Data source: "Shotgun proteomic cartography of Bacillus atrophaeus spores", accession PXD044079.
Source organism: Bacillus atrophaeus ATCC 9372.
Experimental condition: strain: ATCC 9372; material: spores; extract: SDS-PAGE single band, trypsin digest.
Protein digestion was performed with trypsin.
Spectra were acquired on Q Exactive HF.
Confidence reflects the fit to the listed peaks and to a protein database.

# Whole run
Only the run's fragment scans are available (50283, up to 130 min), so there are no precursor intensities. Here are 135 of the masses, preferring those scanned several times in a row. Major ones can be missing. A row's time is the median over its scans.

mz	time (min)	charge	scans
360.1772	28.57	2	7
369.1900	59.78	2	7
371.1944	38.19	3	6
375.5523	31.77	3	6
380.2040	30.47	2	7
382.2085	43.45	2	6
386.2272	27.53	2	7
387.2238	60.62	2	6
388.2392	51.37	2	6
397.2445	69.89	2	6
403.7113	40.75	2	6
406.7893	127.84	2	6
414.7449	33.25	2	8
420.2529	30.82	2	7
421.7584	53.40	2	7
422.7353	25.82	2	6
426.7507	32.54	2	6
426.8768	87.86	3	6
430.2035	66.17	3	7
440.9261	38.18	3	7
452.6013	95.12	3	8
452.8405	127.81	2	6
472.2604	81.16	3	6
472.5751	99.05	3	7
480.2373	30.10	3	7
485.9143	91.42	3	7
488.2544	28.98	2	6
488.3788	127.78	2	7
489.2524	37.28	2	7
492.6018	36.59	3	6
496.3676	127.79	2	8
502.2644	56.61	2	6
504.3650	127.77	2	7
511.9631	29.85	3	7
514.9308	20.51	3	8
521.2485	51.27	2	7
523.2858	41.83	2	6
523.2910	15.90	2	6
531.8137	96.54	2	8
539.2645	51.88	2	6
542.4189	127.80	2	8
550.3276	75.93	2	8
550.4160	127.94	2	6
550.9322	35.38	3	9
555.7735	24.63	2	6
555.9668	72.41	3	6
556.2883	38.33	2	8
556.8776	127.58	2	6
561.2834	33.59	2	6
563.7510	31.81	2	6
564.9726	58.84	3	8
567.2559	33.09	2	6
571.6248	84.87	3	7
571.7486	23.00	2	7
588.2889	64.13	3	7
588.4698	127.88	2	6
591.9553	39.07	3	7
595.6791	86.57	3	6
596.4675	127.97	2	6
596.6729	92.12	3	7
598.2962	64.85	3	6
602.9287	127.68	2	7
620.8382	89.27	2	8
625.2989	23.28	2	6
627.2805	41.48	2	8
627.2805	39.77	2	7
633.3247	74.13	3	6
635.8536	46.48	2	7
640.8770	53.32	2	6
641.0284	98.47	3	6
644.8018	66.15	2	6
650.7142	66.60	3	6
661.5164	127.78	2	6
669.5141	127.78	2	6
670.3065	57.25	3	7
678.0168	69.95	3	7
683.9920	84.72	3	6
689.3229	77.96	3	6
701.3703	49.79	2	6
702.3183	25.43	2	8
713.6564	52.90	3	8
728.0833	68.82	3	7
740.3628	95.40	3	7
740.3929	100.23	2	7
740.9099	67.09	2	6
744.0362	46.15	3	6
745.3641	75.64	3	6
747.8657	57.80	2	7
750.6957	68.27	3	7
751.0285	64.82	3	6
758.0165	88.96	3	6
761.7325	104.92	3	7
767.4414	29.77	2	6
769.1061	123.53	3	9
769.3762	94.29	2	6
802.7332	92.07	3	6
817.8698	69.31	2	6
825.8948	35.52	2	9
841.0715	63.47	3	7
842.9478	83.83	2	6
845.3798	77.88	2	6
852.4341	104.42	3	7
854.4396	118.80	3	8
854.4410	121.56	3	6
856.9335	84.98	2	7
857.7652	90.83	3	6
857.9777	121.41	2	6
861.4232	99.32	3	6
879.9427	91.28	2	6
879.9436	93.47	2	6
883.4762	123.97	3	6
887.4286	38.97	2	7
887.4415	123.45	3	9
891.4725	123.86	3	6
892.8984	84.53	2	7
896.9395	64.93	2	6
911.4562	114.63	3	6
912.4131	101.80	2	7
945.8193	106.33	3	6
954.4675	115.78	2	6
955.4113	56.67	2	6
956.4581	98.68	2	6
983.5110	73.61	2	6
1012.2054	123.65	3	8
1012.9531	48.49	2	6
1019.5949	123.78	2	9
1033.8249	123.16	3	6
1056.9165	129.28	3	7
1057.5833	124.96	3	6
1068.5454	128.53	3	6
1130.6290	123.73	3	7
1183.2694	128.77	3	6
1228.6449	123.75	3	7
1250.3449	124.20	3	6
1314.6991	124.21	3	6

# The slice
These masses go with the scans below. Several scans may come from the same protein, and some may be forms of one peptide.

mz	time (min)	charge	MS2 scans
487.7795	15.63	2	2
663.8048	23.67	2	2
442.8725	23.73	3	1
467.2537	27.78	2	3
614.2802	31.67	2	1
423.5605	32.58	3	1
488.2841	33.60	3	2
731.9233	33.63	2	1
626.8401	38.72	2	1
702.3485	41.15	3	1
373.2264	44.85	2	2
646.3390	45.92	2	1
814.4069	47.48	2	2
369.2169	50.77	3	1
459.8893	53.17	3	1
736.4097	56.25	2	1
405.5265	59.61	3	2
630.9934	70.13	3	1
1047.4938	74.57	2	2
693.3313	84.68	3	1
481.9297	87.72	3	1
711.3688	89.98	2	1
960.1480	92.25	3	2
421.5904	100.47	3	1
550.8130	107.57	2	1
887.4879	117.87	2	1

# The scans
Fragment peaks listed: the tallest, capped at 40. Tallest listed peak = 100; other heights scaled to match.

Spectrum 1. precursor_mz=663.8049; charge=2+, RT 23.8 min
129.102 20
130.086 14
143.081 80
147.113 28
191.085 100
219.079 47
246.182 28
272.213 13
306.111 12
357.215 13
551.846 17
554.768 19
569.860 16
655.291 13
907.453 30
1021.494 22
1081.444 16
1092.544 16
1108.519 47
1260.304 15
Leading candidate: SMSNGDTMKEVK [high]
Marked peaks: 147.11 is y1+, 246.18 is y2+, 907.45 is y8+, 1021.49 is y9+, 1108.52 is y10+, 554.77 is y10++, 219.08 is b2+, 306.11 is b3+, 129.10 is y1-H2O+, 130.09 is y1-NH3+, 357.22 is y3-H2O+, 191.09 is a2+, 655.29 is prec-NH3++

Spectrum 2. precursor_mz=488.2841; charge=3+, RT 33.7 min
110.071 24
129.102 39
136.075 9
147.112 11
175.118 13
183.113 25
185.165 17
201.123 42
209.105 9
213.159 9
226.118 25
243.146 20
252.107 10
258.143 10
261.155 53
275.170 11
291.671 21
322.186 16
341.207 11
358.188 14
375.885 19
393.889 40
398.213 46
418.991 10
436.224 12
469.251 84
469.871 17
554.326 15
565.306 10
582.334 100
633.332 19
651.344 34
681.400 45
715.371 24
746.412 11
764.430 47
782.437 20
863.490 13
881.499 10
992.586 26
Leading candidate: EVNKPTLVIAHNK [very high]
Marked peaks: 147.11 is y1+, 261.16 is y2+, 398.21 is y3+, 469.25 is y4+, 582.33 is y5+, 291.67 is y5++, 681.40 is y6+, 341.21 is y6++, 992.59 is y9+, 782.44 is b7+, 881.50 is b8+, 129.10 is y1-H2O+, 243.15 is y2-H2O+, 565.31 is y5-NH3+, 651.34 is b6-H2O+, 764.43 is b7-H2O+, 863.49 is b8-H2O+, 201.12 is a2+, 185.17 is int. LV-CO, 209.11 is int. AH, 213.16 is int. LV, 252.11 is int. HN, 322.19 is int. IAH, 110.07 is H immonium

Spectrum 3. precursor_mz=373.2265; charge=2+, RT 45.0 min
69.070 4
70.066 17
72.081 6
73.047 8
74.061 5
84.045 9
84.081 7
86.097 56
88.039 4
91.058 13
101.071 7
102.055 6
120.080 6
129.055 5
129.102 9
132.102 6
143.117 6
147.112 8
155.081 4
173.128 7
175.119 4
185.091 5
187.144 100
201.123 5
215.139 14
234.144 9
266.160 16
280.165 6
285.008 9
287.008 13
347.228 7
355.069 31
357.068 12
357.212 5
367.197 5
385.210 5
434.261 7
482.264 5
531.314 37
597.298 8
Leading candidate: TLPSLSK [very high]
Marked peaks: 147.11 is y1+, 234.14 is y2+, 347.23 is y3+, 434.26 is y4+, 531.31 is y5+, 266.16 is y5++, 215.14 is b2+, 129.10 is y1-H2O+, 74.06 is a1+, 187.14 is a2+, 173.13 is int. SL-CO, 185.09 is int. PS, 201.12 is int. SL, 385.21 is int. PSLS, 70.07 is P immonium, 84.08 is K-NH3 immonium, 86.10 is L/I immonium

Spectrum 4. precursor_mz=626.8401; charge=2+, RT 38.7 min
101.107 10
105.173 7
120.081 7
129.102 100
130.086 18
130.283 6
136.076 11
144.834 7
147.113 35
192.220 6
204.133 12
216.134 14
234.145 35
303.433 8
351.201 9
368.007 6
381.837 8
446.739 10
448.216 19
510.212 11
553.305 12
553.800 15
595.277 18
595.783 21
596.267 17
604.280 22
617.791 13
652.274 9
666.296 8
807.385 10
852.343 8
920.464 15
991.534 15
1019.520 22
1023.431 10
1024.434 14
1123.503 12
Leading candidate: MKDRFELVSK [high]
Marked peaks: 147.11 is y1+, 234.15 is y2+, 807.39 is b6+, 920.46 is b7+, 1019.52 is b8+, 129.10 is y1-H2O+, 130.09 is y1-NH3+, 216.13 is y2-H2O+, 991.53 is a8+, 101.11 is K immonium, 120.08 is F immonium

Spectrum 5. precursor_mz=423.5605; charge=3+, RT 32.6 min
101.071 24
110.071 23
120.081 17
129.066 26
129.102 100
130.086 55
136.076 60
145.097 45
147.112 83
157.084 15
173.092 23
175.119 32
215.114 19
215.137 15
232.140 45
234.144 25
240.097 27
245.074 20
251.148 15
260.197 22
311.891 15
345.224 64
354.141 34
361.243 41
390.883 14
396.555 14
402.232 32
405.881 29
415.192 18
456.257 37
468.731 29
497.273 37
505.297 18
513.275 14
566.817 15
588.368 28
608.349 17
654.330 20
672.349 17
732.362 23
Leading candidate: M(ox)KDRFELVSK [high]
Marked peaks: 147.11 is y1+, 234.14 is y2+, 497.27 is y8++, 468.73 is b7++, 129.10 is y1-H2O+, 130.09 is y1-NH3+, 215.14 is y4-NH3++, 120.08 is F immonium

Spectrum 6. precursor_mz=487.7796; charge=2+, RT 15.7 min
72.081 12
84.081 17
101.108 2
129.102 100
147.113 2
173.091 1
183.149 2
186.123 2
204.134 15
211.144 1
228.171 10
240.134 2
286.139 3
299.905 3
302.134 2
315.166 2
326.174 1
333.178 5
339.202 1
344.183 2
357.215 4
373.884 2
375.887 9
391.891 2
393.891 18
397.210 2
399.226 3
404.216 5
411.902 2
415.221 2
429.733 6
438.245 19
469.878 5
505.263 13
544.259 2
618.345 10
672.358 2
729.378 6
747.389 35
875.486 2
Leading candidate: KDIITAGEK [high] or KDIITAEGK [very low]
Marked peaks under the best match: 147.11 is y1+, 333.18 is y3+, 404.22 is y4+, 505.26 is y5+, 618.35 is y6+, 357.22 is b3+, 129.10 is y1-H2O+, 315.17 is y3-H2O+, 415.22 is y8-NH3++, 339.20 is b3-H2O+, 101.11 is a1+, 84.08 is K-NH3 immonium

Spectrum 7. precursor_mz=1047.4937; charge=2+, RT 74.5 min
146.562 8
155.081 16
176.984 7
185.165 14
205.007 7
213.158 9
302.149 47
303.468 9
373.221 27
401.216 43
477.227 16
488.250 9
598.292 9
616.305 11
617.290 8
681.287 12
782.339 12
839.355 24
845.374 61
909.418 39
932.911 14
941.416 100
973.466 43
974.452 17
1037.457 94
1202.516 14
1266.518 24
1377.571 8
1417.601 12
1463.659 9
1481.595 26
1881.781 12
Leading candidate: VIPGFVSQGGDPTGTGM(ox)GGSEK [high]
Marked peaks: 477.23 is y5+, 681.29 is y7+, 782.34 is y8+, 839.36 is y9+, 1037.46 is y11+, 1266.52 is y14+, 1481.60 is y16+, 941.42 is y20++, 213.16 is b2+, 617.29 is y7-CH4SO+, 1377.57 is y15-NH3+, 909.42 is y20-CH4SO++, 932.91 is y20-NH3++, 185.17 is a2+, 155.08 is int. PG, 302.15 is int. PGF, 401.22 is int. PGFV, 488.25 is int. PGFVS, 616.31 is int. PGFVSQ

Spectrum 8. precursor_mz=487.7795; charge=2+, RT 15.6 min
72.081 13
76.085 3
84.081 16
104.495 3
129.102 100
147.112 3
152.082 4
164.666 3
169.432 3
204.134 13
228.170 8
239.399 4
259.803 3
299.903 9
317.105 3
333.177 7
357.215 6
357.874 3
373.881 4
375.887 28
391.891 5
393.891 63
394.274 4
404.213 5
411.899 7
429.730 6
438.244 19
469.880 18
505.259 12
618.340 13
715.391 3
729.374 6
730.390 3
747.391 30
Same precursor as scan 6 and at about the same time. Shared peaks include that scan's b3+, y1+, y3+, y4+, y5+ and y6+.
Leading candidate: KDIITAGEK [high]
Marked peaks: 147.11 is y1+, 333.18 is y3+, 404.21 is y4+, 505.26 is y5+, 618.34 is y6+, 357.22 is b3+, 129.10 is y1-H2O+, 84.08 is K-NH3 immonium

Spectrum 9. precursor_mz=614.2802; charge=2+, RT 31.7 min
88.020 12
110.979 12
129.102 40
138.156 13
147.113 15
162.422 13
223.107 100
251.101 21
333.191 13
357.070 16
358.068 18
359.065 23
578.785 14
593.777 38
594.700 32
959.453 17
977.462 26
Leading candidate: SYEEEKEWK [high]
Marked peaks: 147.11 is y1+, 333.19 is y2+, 977.46 is y7+, 251.10 is b2+, 129.10 is y1-H2O+, 959.45 is y7-H2O+, 223.11 is a2+

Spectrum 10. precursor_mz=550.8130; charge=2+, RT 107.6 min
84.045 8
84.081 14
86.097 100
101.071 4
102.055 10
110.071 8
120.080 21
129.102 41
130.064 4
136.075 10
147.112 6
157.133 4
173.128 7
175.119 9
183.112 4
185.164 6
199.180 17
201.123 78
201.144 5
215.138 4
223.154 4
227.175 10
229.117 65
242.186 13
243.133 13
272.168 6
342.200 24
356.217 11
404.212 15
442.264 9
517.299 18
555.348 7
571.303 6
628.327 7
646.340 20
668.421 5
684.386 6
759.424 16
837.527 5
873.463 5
Leading candidate: DLLLELKAEG [very high]
Marked peaks: 404.21 is y4+, 517.30 is y5+, 646.34 is y6+, 759.42 is y7+, 229.12 is b2+, 342.20 is b3+, 628.33 is y6-H2O+, 201.12 is a2+, 199.18 is int. LL-CO, 215.14 is int. LE-CO, 227.18 is int. LL, 242.19 is int. LK, 243.13 is int. LE, 356.22 is int. LLE, 442.26 is int. ELKA, 84.05 is E-H2O immonium, 84.08 is K-NH3 immonium, 86.10 is L/I immonium, 102.06 is E immonium

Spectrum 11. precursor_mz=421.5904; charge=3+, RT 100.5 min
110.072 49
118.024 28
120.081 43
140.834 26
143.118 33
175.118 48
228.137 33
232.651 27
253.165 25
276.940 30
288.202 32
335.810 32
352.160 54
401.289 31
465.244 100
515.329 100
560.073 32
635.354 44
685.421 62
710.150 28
Leading candidate: HDVLIGINLLR [very high]
Marked peaks: 175.12 is y1+, 288.20 is y2+, 401.29 is y3+, 515.33 is y4+, 352.16 is b3+, 465.24 is b4+, 635.35 is b6+, 110.07 is H immonium

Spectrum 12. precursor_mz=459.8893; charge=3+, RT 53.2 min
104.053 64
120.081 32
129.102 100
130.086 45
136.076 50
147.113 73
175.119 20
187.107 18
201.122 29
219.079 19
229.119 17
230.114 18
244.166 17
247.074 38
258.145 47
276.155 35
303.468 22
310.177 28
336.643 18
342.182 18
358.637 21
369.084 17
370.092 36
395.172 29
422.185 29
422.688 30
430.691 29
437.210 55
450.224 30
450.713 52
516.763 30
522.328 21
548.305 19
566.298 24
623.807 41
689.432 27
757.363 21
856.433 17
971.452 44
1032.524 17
Leading candidate: MDVMSRPLGDEK [high]
Marked peaks: 147.11 is y1+, 276.16 is y2+, 1032.52 is y9+, 516.76 is y9++, 566.30 is y10++, 623.81 is y11++, 247.07 is b2+, 129.10 is y1-H2O+, 130.09 is y1-NH3+, 258.15 is y2-H2O+, 219.08 is a2+, 104.05 is M immonium

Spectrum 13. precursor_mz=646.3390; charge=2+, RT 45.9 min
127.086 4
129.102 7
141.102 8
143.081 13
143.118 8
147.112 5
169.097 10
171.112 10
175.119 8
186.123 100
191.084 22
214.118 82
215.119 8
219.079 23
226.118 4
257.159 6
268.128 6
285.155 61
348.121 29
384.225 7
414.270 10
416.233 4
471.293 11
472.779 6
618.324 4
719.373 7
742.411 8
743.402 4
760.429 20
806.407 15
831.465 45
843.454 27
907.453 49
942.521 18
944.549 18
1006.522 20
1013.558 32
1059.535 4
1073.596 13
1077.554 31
Leading candidate: SMEIAINETKR [high]
Marked peaks: 175.12 is y1+, 760.43 is y6+, 831.47 is y7+, 416.23 is y7++, 944.55 is y8+, 472.78 is y8++, 1073.60 is y9+, 219.08 is b2+, 348.12 is b3+, 742.41 is y6-H2O+, 743.40 is y6-NH3+, 191.08 is a2+
Probable second peptide in the scan: NVAVTSTM(ox)GPGIK/2 at m/z 645.84, with 147.11 is y1+, 214.12 is b2+, 285.16 is b3+, 384.23 is b4+, 414.27 is y4+, 471.29 is y5+, 618.32 is y6+, 719.37 is y7+, 806.41 is y8+, 907.45 is y9+, 1006.52 is y10+, 1077.55 is y11+

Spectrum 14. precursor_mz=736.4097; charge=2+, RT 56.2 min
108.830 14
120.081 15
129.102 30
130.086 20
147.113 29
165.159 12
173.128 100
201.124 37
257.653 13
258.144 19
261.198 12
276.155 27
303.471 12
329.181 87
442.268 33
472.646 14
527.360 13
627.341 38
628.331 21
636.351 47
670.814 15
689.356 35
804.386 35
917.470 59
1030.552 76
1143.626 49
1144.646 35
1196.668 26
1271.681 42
Leading candidate: TVQLLIDRQEEK [very high]
Marked peaks: 147.11 is y1+, 276.16 is y2+, 689.36 is y5+, 804.39 is y6+, 917.47 is y7+, 1030.55 is y8+, 1143.63 is y9+, 1271.68 is y10+, 636.35 is y10++, 201.12 is b2+, 329.18 is b3+, 442.27 is b4+, 1196.67 is b10+, 129.10 is y1-H2O+, 130.09 is y1-NH3+, 258.14 is y2-H2O+, 627.34 is y10-H2O++, 173.13 is a2+

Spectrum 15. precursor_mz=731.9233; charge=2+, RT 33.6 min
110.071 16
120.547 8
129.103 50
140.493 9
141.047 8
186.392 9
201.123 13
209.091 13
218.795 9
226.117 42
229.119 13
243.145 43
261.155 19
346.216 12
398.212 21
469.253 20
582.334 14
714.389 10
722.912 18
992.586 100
Same neutral mass as scan 2, in a different charge state and at about the same time. Shared peaks include that scan's y2+, y3+, y4+, y5+ and y9+.
Leading candidate: EVNKPTLVIAHNK [very high]
Marked peaks: 261.16 is y2+, 398.21 is y3+, 469.25 is y4+, 582.33 is y5+, 992.59 is y9+, 229.12 is b2+, 129.10 is y1-H2O+, 243.15 is y2-H2O+, 201.12 is a2+, 722.91 is prec-H2O++, 110.07 is H immonium

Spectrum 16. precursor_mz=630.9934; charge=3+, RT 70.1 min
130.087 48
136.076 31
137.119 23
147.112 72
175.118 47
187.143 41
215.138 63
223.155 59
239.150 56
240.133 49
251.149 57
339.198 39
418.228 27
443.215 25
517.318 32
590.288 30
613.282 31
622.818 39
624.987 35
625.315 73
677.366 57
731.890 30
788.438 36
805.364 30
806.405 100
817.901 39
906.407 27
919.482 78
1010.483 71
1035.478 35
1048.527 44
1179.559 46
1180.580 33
Leading candidate: QKVVEQMELEMKEAAK [very high]
Marked peaks: 147.11 is y1+, 418.23 is y4+, 677.37 is y6+, 806.41 is y7+, 919.48 is y8+, 1048.53 is y9+, 1179.56 is y10+, 590.29 is y10++, 817.90 is y14++, 130.09 is y1-NH3+, 239.15 is b2-H2O+, 240.13 is b2-NH3+, 339.20 is b3-NH3+, 624.99 is prec-H2O+++, 625.32 is prec-NH3+++

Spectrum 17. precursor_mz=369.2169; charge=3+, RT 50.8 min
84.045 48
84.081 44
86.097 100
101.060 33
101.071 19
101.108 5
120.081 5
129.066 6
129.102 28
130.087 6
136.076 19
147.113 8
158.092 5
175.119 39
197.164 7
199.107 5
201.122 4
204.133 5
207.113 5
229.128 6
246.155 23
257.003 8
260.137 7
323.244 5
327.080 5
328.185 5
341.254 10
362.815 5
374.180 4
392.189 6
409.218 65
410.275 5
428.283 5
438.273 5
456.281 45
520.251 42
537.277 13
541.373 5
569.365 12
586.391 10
Leading candidate: KLVDIQYAR [very high]
Marked peaks: 175.12 is y1+, 246.16 is y2+, 409.22 is y3+, 537.28 is y4+, 341.25 is b3+, 456.28 is b4+, 569.37 is b5+, 158.09 is y1-NH3+, 229.13 is y2-NH3+, 392.19 is y3-NH3+, 520.25 is y4-NH3+, 323.24 is b3-H2O+, 438.27 is b4-H2O+, 101.11 is a1+, 428.28 is a4+, 541.37 is a5+, 328.19 is int. LVD, 84.05 is Q-NH3 immonium, 84.08 is K-NH3 immonium, 86.10 is L/I immonium, 101.07 is Q immonium, 136.08 is Y immonium

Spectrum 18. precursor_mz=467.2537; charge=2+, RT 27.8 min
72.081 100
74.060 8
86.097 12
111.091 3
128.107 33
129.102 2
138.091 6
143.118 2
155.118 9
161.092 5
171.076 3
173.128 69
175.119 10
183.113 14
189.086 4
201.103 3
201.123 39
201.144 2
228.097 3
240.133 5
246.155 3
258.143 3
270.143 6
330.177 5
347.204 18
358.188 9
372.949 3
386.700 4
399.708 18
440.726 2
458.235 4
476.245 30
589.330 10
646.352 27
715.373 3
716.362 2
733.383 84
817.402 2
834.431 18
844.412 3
Leading candidate: VTSGLETAR [very high]
Marked peaks: 175.12 is y1+, 246.16 is y2+, 347.20 is y3+, 476.25 is y4+, 589.33 is y5+, 646.35 is y6+, 733.38 is y7+, 834.43 is y8+, 201.12 is b2+, 330.18 is y3-NH3+, 458.24 is y4-H2O+, 715.37 is y7-H2O+, 716.36 is y7-NH3+, 358.19 is y7-H2O++, 817.40 is y8-NH3+, 183.11 is b2-H2O+, 270.14 is b3-H2O+, 173.13 is a2+, 161.09 is int. TS-CO, 171.08 is int. TS-H2O, 189.09 is int. TS, 240.13 is int. SGL-H2O, 258.14 is int. SGL, 72.08 is V immonium, 74.06 is T immonium, 86.10 is L/I immonium

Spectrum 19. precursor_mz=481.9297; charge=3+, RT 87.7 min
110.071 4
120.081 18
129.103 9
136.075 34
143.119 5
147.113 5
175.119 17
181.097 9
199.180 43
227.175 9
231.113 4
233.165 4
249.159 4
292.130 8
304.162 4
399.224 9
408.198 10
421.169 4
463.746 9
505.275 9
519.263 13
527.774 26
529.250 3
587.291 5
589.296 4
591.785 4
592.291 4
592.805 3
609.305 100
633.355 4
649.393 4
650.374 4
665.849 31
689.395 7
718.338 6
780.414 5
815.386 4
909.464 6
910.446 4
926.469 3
Leading candidate: LLYQEFTAFRR [very high]
Marked peaks: 175.12 is y1+, 650.37 is y5+, 399.22 is y6++, 463.75 is y7++, 527.77 is y8++, 609.31 is y9++, 665.85 is y10++, 227.18 is b2+, 780.41 is y6-NH3+, 909.46 is y7-NH3+, 519.26 is y8-NH3++, 199.18 is a2+, 292.13 is int. YQ, 421.17 is int. YQE, 120.08 is F immonium, 136.08 is Y immonium

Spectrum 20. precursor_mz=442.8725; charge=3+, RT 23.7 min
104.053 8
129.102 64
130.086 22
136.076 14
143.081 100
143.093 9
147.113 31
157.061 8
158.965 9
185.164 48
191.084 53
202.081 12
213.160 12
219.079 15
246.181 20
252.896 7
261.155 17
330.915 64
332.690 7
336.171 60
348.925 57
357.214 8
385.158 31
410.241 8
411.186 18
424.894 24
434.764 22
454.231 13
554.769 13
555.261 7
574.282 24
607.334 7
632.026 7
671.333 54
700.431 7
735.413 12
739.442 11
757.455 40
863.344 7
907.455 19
Same neutral mass as scan 1, in a different charge state and at about the same time. Shared peaks include scan 1's b2+, y1+, y2+, y8+ and y10++.
Leading candidate: SMSNGDTMKEVK [high]
Marked peaks: 147.11 is y1+, 246.18 is y2+, 735.41 is y6+, 907.46 is y8+, 454.23 is y8++, 554.77 is y10++, 219.08 is b2+, 129.10 is y1-H2O+, 130.09 is y1-NH3+, 357.21 is y3-H2O+, 191.08 is a2+, 104.05 is M immonium

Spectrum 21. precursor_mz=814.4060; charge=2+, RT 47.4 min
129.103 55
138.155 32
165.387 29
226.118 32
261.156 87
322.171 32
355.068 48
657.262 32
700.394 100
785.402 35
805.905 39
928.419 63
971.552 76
Leading candidate: FNEEHGITPQTINK [low]
Marked peaks: 261.16 is y2+, 700.39 is y6+, 971.55 is y9+, 657.26 is b5+, 928.42 is b8+, 129.10 is y1-H2O+, 226.12 is int. PQ

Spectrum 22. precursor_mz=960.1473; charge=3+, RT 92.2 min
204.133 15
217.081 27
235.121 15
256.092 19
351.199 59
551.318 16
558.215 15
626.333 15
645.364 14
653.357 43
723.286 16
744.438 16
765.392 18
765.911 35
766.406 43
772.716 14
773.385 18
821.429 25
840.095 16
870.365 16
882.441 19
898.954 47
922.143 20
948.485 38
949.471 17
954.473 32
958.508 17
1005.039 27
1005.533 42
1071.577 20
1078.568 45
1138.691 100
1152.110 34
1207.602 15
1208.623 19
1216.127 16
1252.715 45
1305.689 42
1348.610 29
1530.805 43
Leading candidate: DTGSSQFFIVHEPQPHLNGVHTVFGK [very high]
Marked peaks: 204.13 is y2+, 351.20 is y3+, 551.32 is y5+, 958.51 is y9+, 1071.58 is y10+, 1305.69 is y12+, 653.36 is y12++, 1530.81 is y14+, 765.91 is y14++, 898.95 is y16++, 948.49 is y17++, 1005.04 is y18++, 1078.57 is y19++, 1152.11 is y20++, 1216.13 is y21++, 217.08 is b2+, 723.29 is b7+, 870.37 is b8+, 1348.61 is b12+, 821.43 is y15-H2O++, 1207.60 is y21-NH3++, 256.09 is b3-H2O+, 558.22 is b6-H2O+, 954.47 is prec-NH3+++, 766.41 is y14++ M+1, 1005.53 is y18++ M+1

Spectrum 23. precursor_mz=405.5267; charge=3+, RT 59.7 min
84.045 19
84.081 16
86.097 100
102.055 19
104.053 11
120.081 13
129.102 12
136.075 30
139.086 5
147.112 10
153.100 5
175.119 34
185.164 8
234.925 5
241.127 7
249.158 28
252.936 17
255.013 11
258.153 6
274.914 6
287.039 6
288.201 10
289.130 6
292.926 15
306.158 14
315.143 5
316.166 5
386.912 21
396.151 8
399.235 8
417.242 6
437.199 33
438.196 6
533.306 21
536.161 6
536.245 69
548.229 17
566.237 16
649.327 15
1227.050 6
Leading candidate: TRYDLEMMR [very high]
Marked peaks: 175.12 is y1+, 306.16 is y2+, 437.20 is y3+, 566.24 is y4+, 258.15 is b2+, 536.25 is b4+, 649.33 is b5+, 289.13 is y2-NH3+, 548.23 is y4-H2O+, 241.13 is b2-NH3+, 316.17 is b5-H2O++, 84.05 is E-H2O immonium, 86.10 is L/I immonium, 102.06 is E immonium, 104.05 is M immonium, 136.08 is Y immonium

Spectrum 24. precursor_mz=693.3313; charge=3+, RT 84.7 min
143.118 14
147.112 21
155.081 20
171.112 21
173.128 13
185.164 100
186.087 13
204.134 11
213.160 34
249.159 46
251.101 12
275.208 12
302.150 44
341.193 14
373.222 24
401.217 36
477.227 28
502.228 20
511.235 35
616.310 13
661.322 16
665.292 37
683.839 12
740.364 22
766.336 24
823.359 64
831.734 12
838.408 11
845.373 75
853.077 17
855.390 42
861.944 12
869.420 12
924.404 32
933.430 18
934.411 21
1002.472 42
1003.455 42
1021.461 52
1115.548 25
Relative to scan 7, this peptide measures about 16.00 Da lighter. Shared peaks include that scan's b2+ and y5+. Moved by the same mass: that scan's y7+ to 665.29, y8+ to 766.34, y9+ to 823.36, y11+ to 1021.46.
Leading candidate: VIPGFVSQGGDPTGTGMGGSEK [high]
Marked peaks: 147.11 is y1+, 477.23 is y5+, 665.29 is y7+, 766.34 is y8+, 823.36 is y9+, 924.40 is y10+, 1021.46 is y11+, 511.24 is y11++, 213.16 is b2+, 1003.46 is y11-H2O+, 502.23 is y11-H2O++, 185.16 is a2+, 155.08 is int. PG, 186.09 is int. QG, 302.15 is int. PGF, 401.22 is int. PGFV, 616.31 is int. PGFVSQ

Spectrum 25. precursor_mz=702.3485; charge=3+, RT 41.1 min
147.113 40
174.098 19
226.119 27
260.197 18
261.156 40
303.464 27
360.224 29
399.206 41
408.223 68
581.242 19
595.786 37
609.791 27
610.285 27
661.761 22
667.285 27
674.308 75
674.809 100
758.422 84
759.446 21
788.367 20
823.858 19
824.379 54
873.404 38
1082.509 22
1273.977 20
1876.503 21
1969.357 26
Leading candidate: MVERHEIEGHEPMAVVNK [high]
Marked peaks: 147.11 is y1+, 261.16 is y2+, 360.22 is y3+, 758.42 is y7+, 609.79 is b10++, 674.31 is b11++, 873.40 is b15++, 399.21 is int. PMAV, 674.81 is b11++ M+1

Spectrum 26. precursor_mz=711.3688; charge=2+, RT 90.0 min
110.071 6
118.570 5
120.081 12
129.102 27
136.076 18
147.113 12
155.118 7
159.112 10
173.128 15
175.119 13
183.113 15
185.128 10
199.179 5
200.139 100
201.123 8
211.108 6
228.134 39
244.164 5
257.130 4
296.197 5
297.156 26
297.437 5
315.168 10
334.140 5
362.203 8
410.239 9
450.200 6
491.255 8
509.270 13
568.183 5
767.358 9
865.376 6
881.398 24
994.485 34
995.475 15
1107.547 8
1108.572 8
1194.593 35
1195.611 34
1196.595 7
Leading candidate: NISILNEEFSQK [very high]
Marked peaks: 147.11 is y1+, 362.20 is y3+, 509.27 is y4+, 767.36 is y6+, 881.40 is y7+, 994.49 is y8+, 1194.59 is y10+, 228.13 is b2+, 315.17 is b3+, 129.10 is y1-H2O+, 491.26 is y4-H2O+, 211.11 is b2-NH3+, 297.16 is b3-H2O+, 410.24 is b4-H2O+, 200.14 is a2+, 173.13 is int. IS-CO, 183.11 is int. IS-H2O, 201.12 is int. IS, 120.08 is F immonium

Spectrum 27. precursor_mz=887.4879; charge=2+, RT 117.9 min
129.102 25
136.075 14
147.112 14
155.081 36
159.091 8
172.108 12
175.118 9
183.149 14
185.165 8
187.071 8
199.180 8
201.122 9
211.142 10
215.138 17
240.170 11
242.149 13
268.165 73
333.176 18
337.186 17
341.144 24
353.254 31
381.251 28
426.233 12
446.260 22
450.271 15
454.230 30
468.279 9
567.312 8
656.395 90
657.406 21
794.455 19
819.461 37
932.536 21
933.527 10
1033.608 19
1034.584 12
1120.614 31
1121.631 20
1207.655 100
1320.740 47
Leading candidate: DAPGLISSTLYPILGEK [very high]
Marked peaks: 147.11 is y1+, 333.18 is y3+, 446.26 is y4+, 656.40 is y6+, 819.46 is y7+, 932.54 is y8+, 1120.61 is y10+, 1207.66 is y11+, 1320.74 is y12+, 794.46 is y15++, 187.07 is b2+, 341.14 is b4+, 454.23 is b5+, 567.31 is b6+, 129.10 is y1-H2O+, 426.23 is a5+, 155.08 is int. PG, 183.15 is int. PI-CO, 201.12 is int. IS, 211.14 is int. PI, 215.14 is int. TL, 268.17 is int. PGL, 381.25 is int. PGLI, 468.28 is int. PGLIS, 136.08 is Y immonium

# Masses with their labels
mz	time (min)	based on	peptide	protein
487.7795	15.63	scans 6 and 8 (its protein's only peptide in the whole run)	KDIITAGEK	Lipoprotein (A0ABM5LTV6) (rests on one peptide)
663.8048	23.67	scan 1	SMSNGDTMKEVK	Peptidyl-prolyl cis-trans isomerase (A0ABM5LY82)
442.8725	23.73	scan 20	SMSNGDTMKEVK	Peptidyl-prolyl cis-trans isomerase (A0ABM5LY82)
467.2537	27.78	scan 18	VTSGLETAR	Peptidyl-prolyl cis-trans isomerase (A0ABM5LY82)
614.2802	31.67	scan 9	SYEEEKEWK	ABC transporter ATP-binding protein (A0ABM5LT88)
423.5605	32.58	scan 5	M(ox)KDRFELVSK	uvrB
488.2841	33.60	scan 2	EVNKPTLVIAHNK	uvrB
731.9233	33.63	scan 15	EVNKPTLVIAHNK	uvrB
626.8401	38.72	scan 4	MKDRFELVSK	uvrB
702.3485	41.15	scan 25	MVERHEIEGHEPMAVVNK	YqiW (A0ABN3ZBV6)
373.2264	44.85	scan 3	TLPSLSK	Fusion methylase and nucleotide pyrophosphohydrolase (A0ABM5M3G4)
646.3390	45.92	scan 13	SMEIAINETKR	uvrB
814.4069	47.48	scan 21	FNEEHGITPQTINK (uncertain)	uvrB, if the peptide is right
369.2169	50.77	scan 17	KLVDIQYAR	uvrB
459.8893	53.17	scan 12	MDVMSRPLGDEK	ABC transporter ATP-binding protein (A0ABM5LT88)
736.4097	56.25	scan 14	TVQLLIDRQEEK	Fusion methylase and nucleotide pyrophosphohydrolase (A0ABM5M3G4)
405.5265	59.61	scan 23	TRYDLEMMR	uvrB
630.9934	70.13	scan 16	QKVVEQMELEMKEAAK	uvrB
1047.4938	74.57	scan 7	VIPGFVSQGGDPTGTGM(ox)GGSEK	Peptidyl-prolyl cis-trans isomerase (A0ABM5LY82)
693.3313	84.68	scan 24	VIPGFVSQGGDPTGTGMGGSEK	Peptidyl-prolyl cis-trans isomerase (A0ABM5LY82)
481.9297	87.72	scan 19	LLYQEFTAFRR	Fusion methylase and nucleotide pyrophosphohydrolase (A0ABM5M3G4)
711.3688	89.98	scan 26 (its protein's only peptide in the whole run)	NISILNEEFSQK	Glycosyltransferase 2-like domain-containing protein (A0ABM5LVR0) (rests on one peptide)
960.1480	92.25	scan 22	DTGSSQFFIVHEPQPHLNGVHTVFGK	Peptidyl-prolyl cis-trans isomerase (A0ABM5LY82)
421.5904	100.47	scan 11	HDVLIGINLLR	uvrB
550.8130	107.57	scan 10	DLLLELKAEG	uvrB
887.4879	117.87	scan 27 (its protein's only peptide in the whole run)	DAPGLISSTLYPILGEK	Glycine betaine transporter (A0ABN3ZE49) (rests on one peptide)

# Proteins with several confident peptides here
- Scans 1, 7, 18, 20, 22 and 24: 4 peptides of Peptidyl-prolyl cis-trans isomerase (BATR1942_09585, A0ABM5LY82). These scans cover residues 48-69 and 95-141 of its 146 residues.
- Scans 2, 4, 5, 10, 11, 13, 15, 16, 17 and 23: 8 peptides of UvrABC system protein B (uvrB, A0ABM5M1J6). These scans cover residues 1-10, 55-67, 175-183, 290-298, 496-506, 559-569, 625-640 and 652-661 of its 661 residues. Scan 21 may belong here too.
- Scans 3, 14 and 19: 3 peptides of Fusion methylase and nucleotide pyrophosphohydrolase (BATR1942_18900, A0ABM5M3G4). These scans cover residues 99-110, 228-238 and 365-371 of its 495 residues.
- Scans 9 and 12: 2 peptides of ABC transporter ATP-binding protein (BATR1942_00495, A0ABM5LT88). These scans cover residues 298-309 and 562-570 of its 642 residues.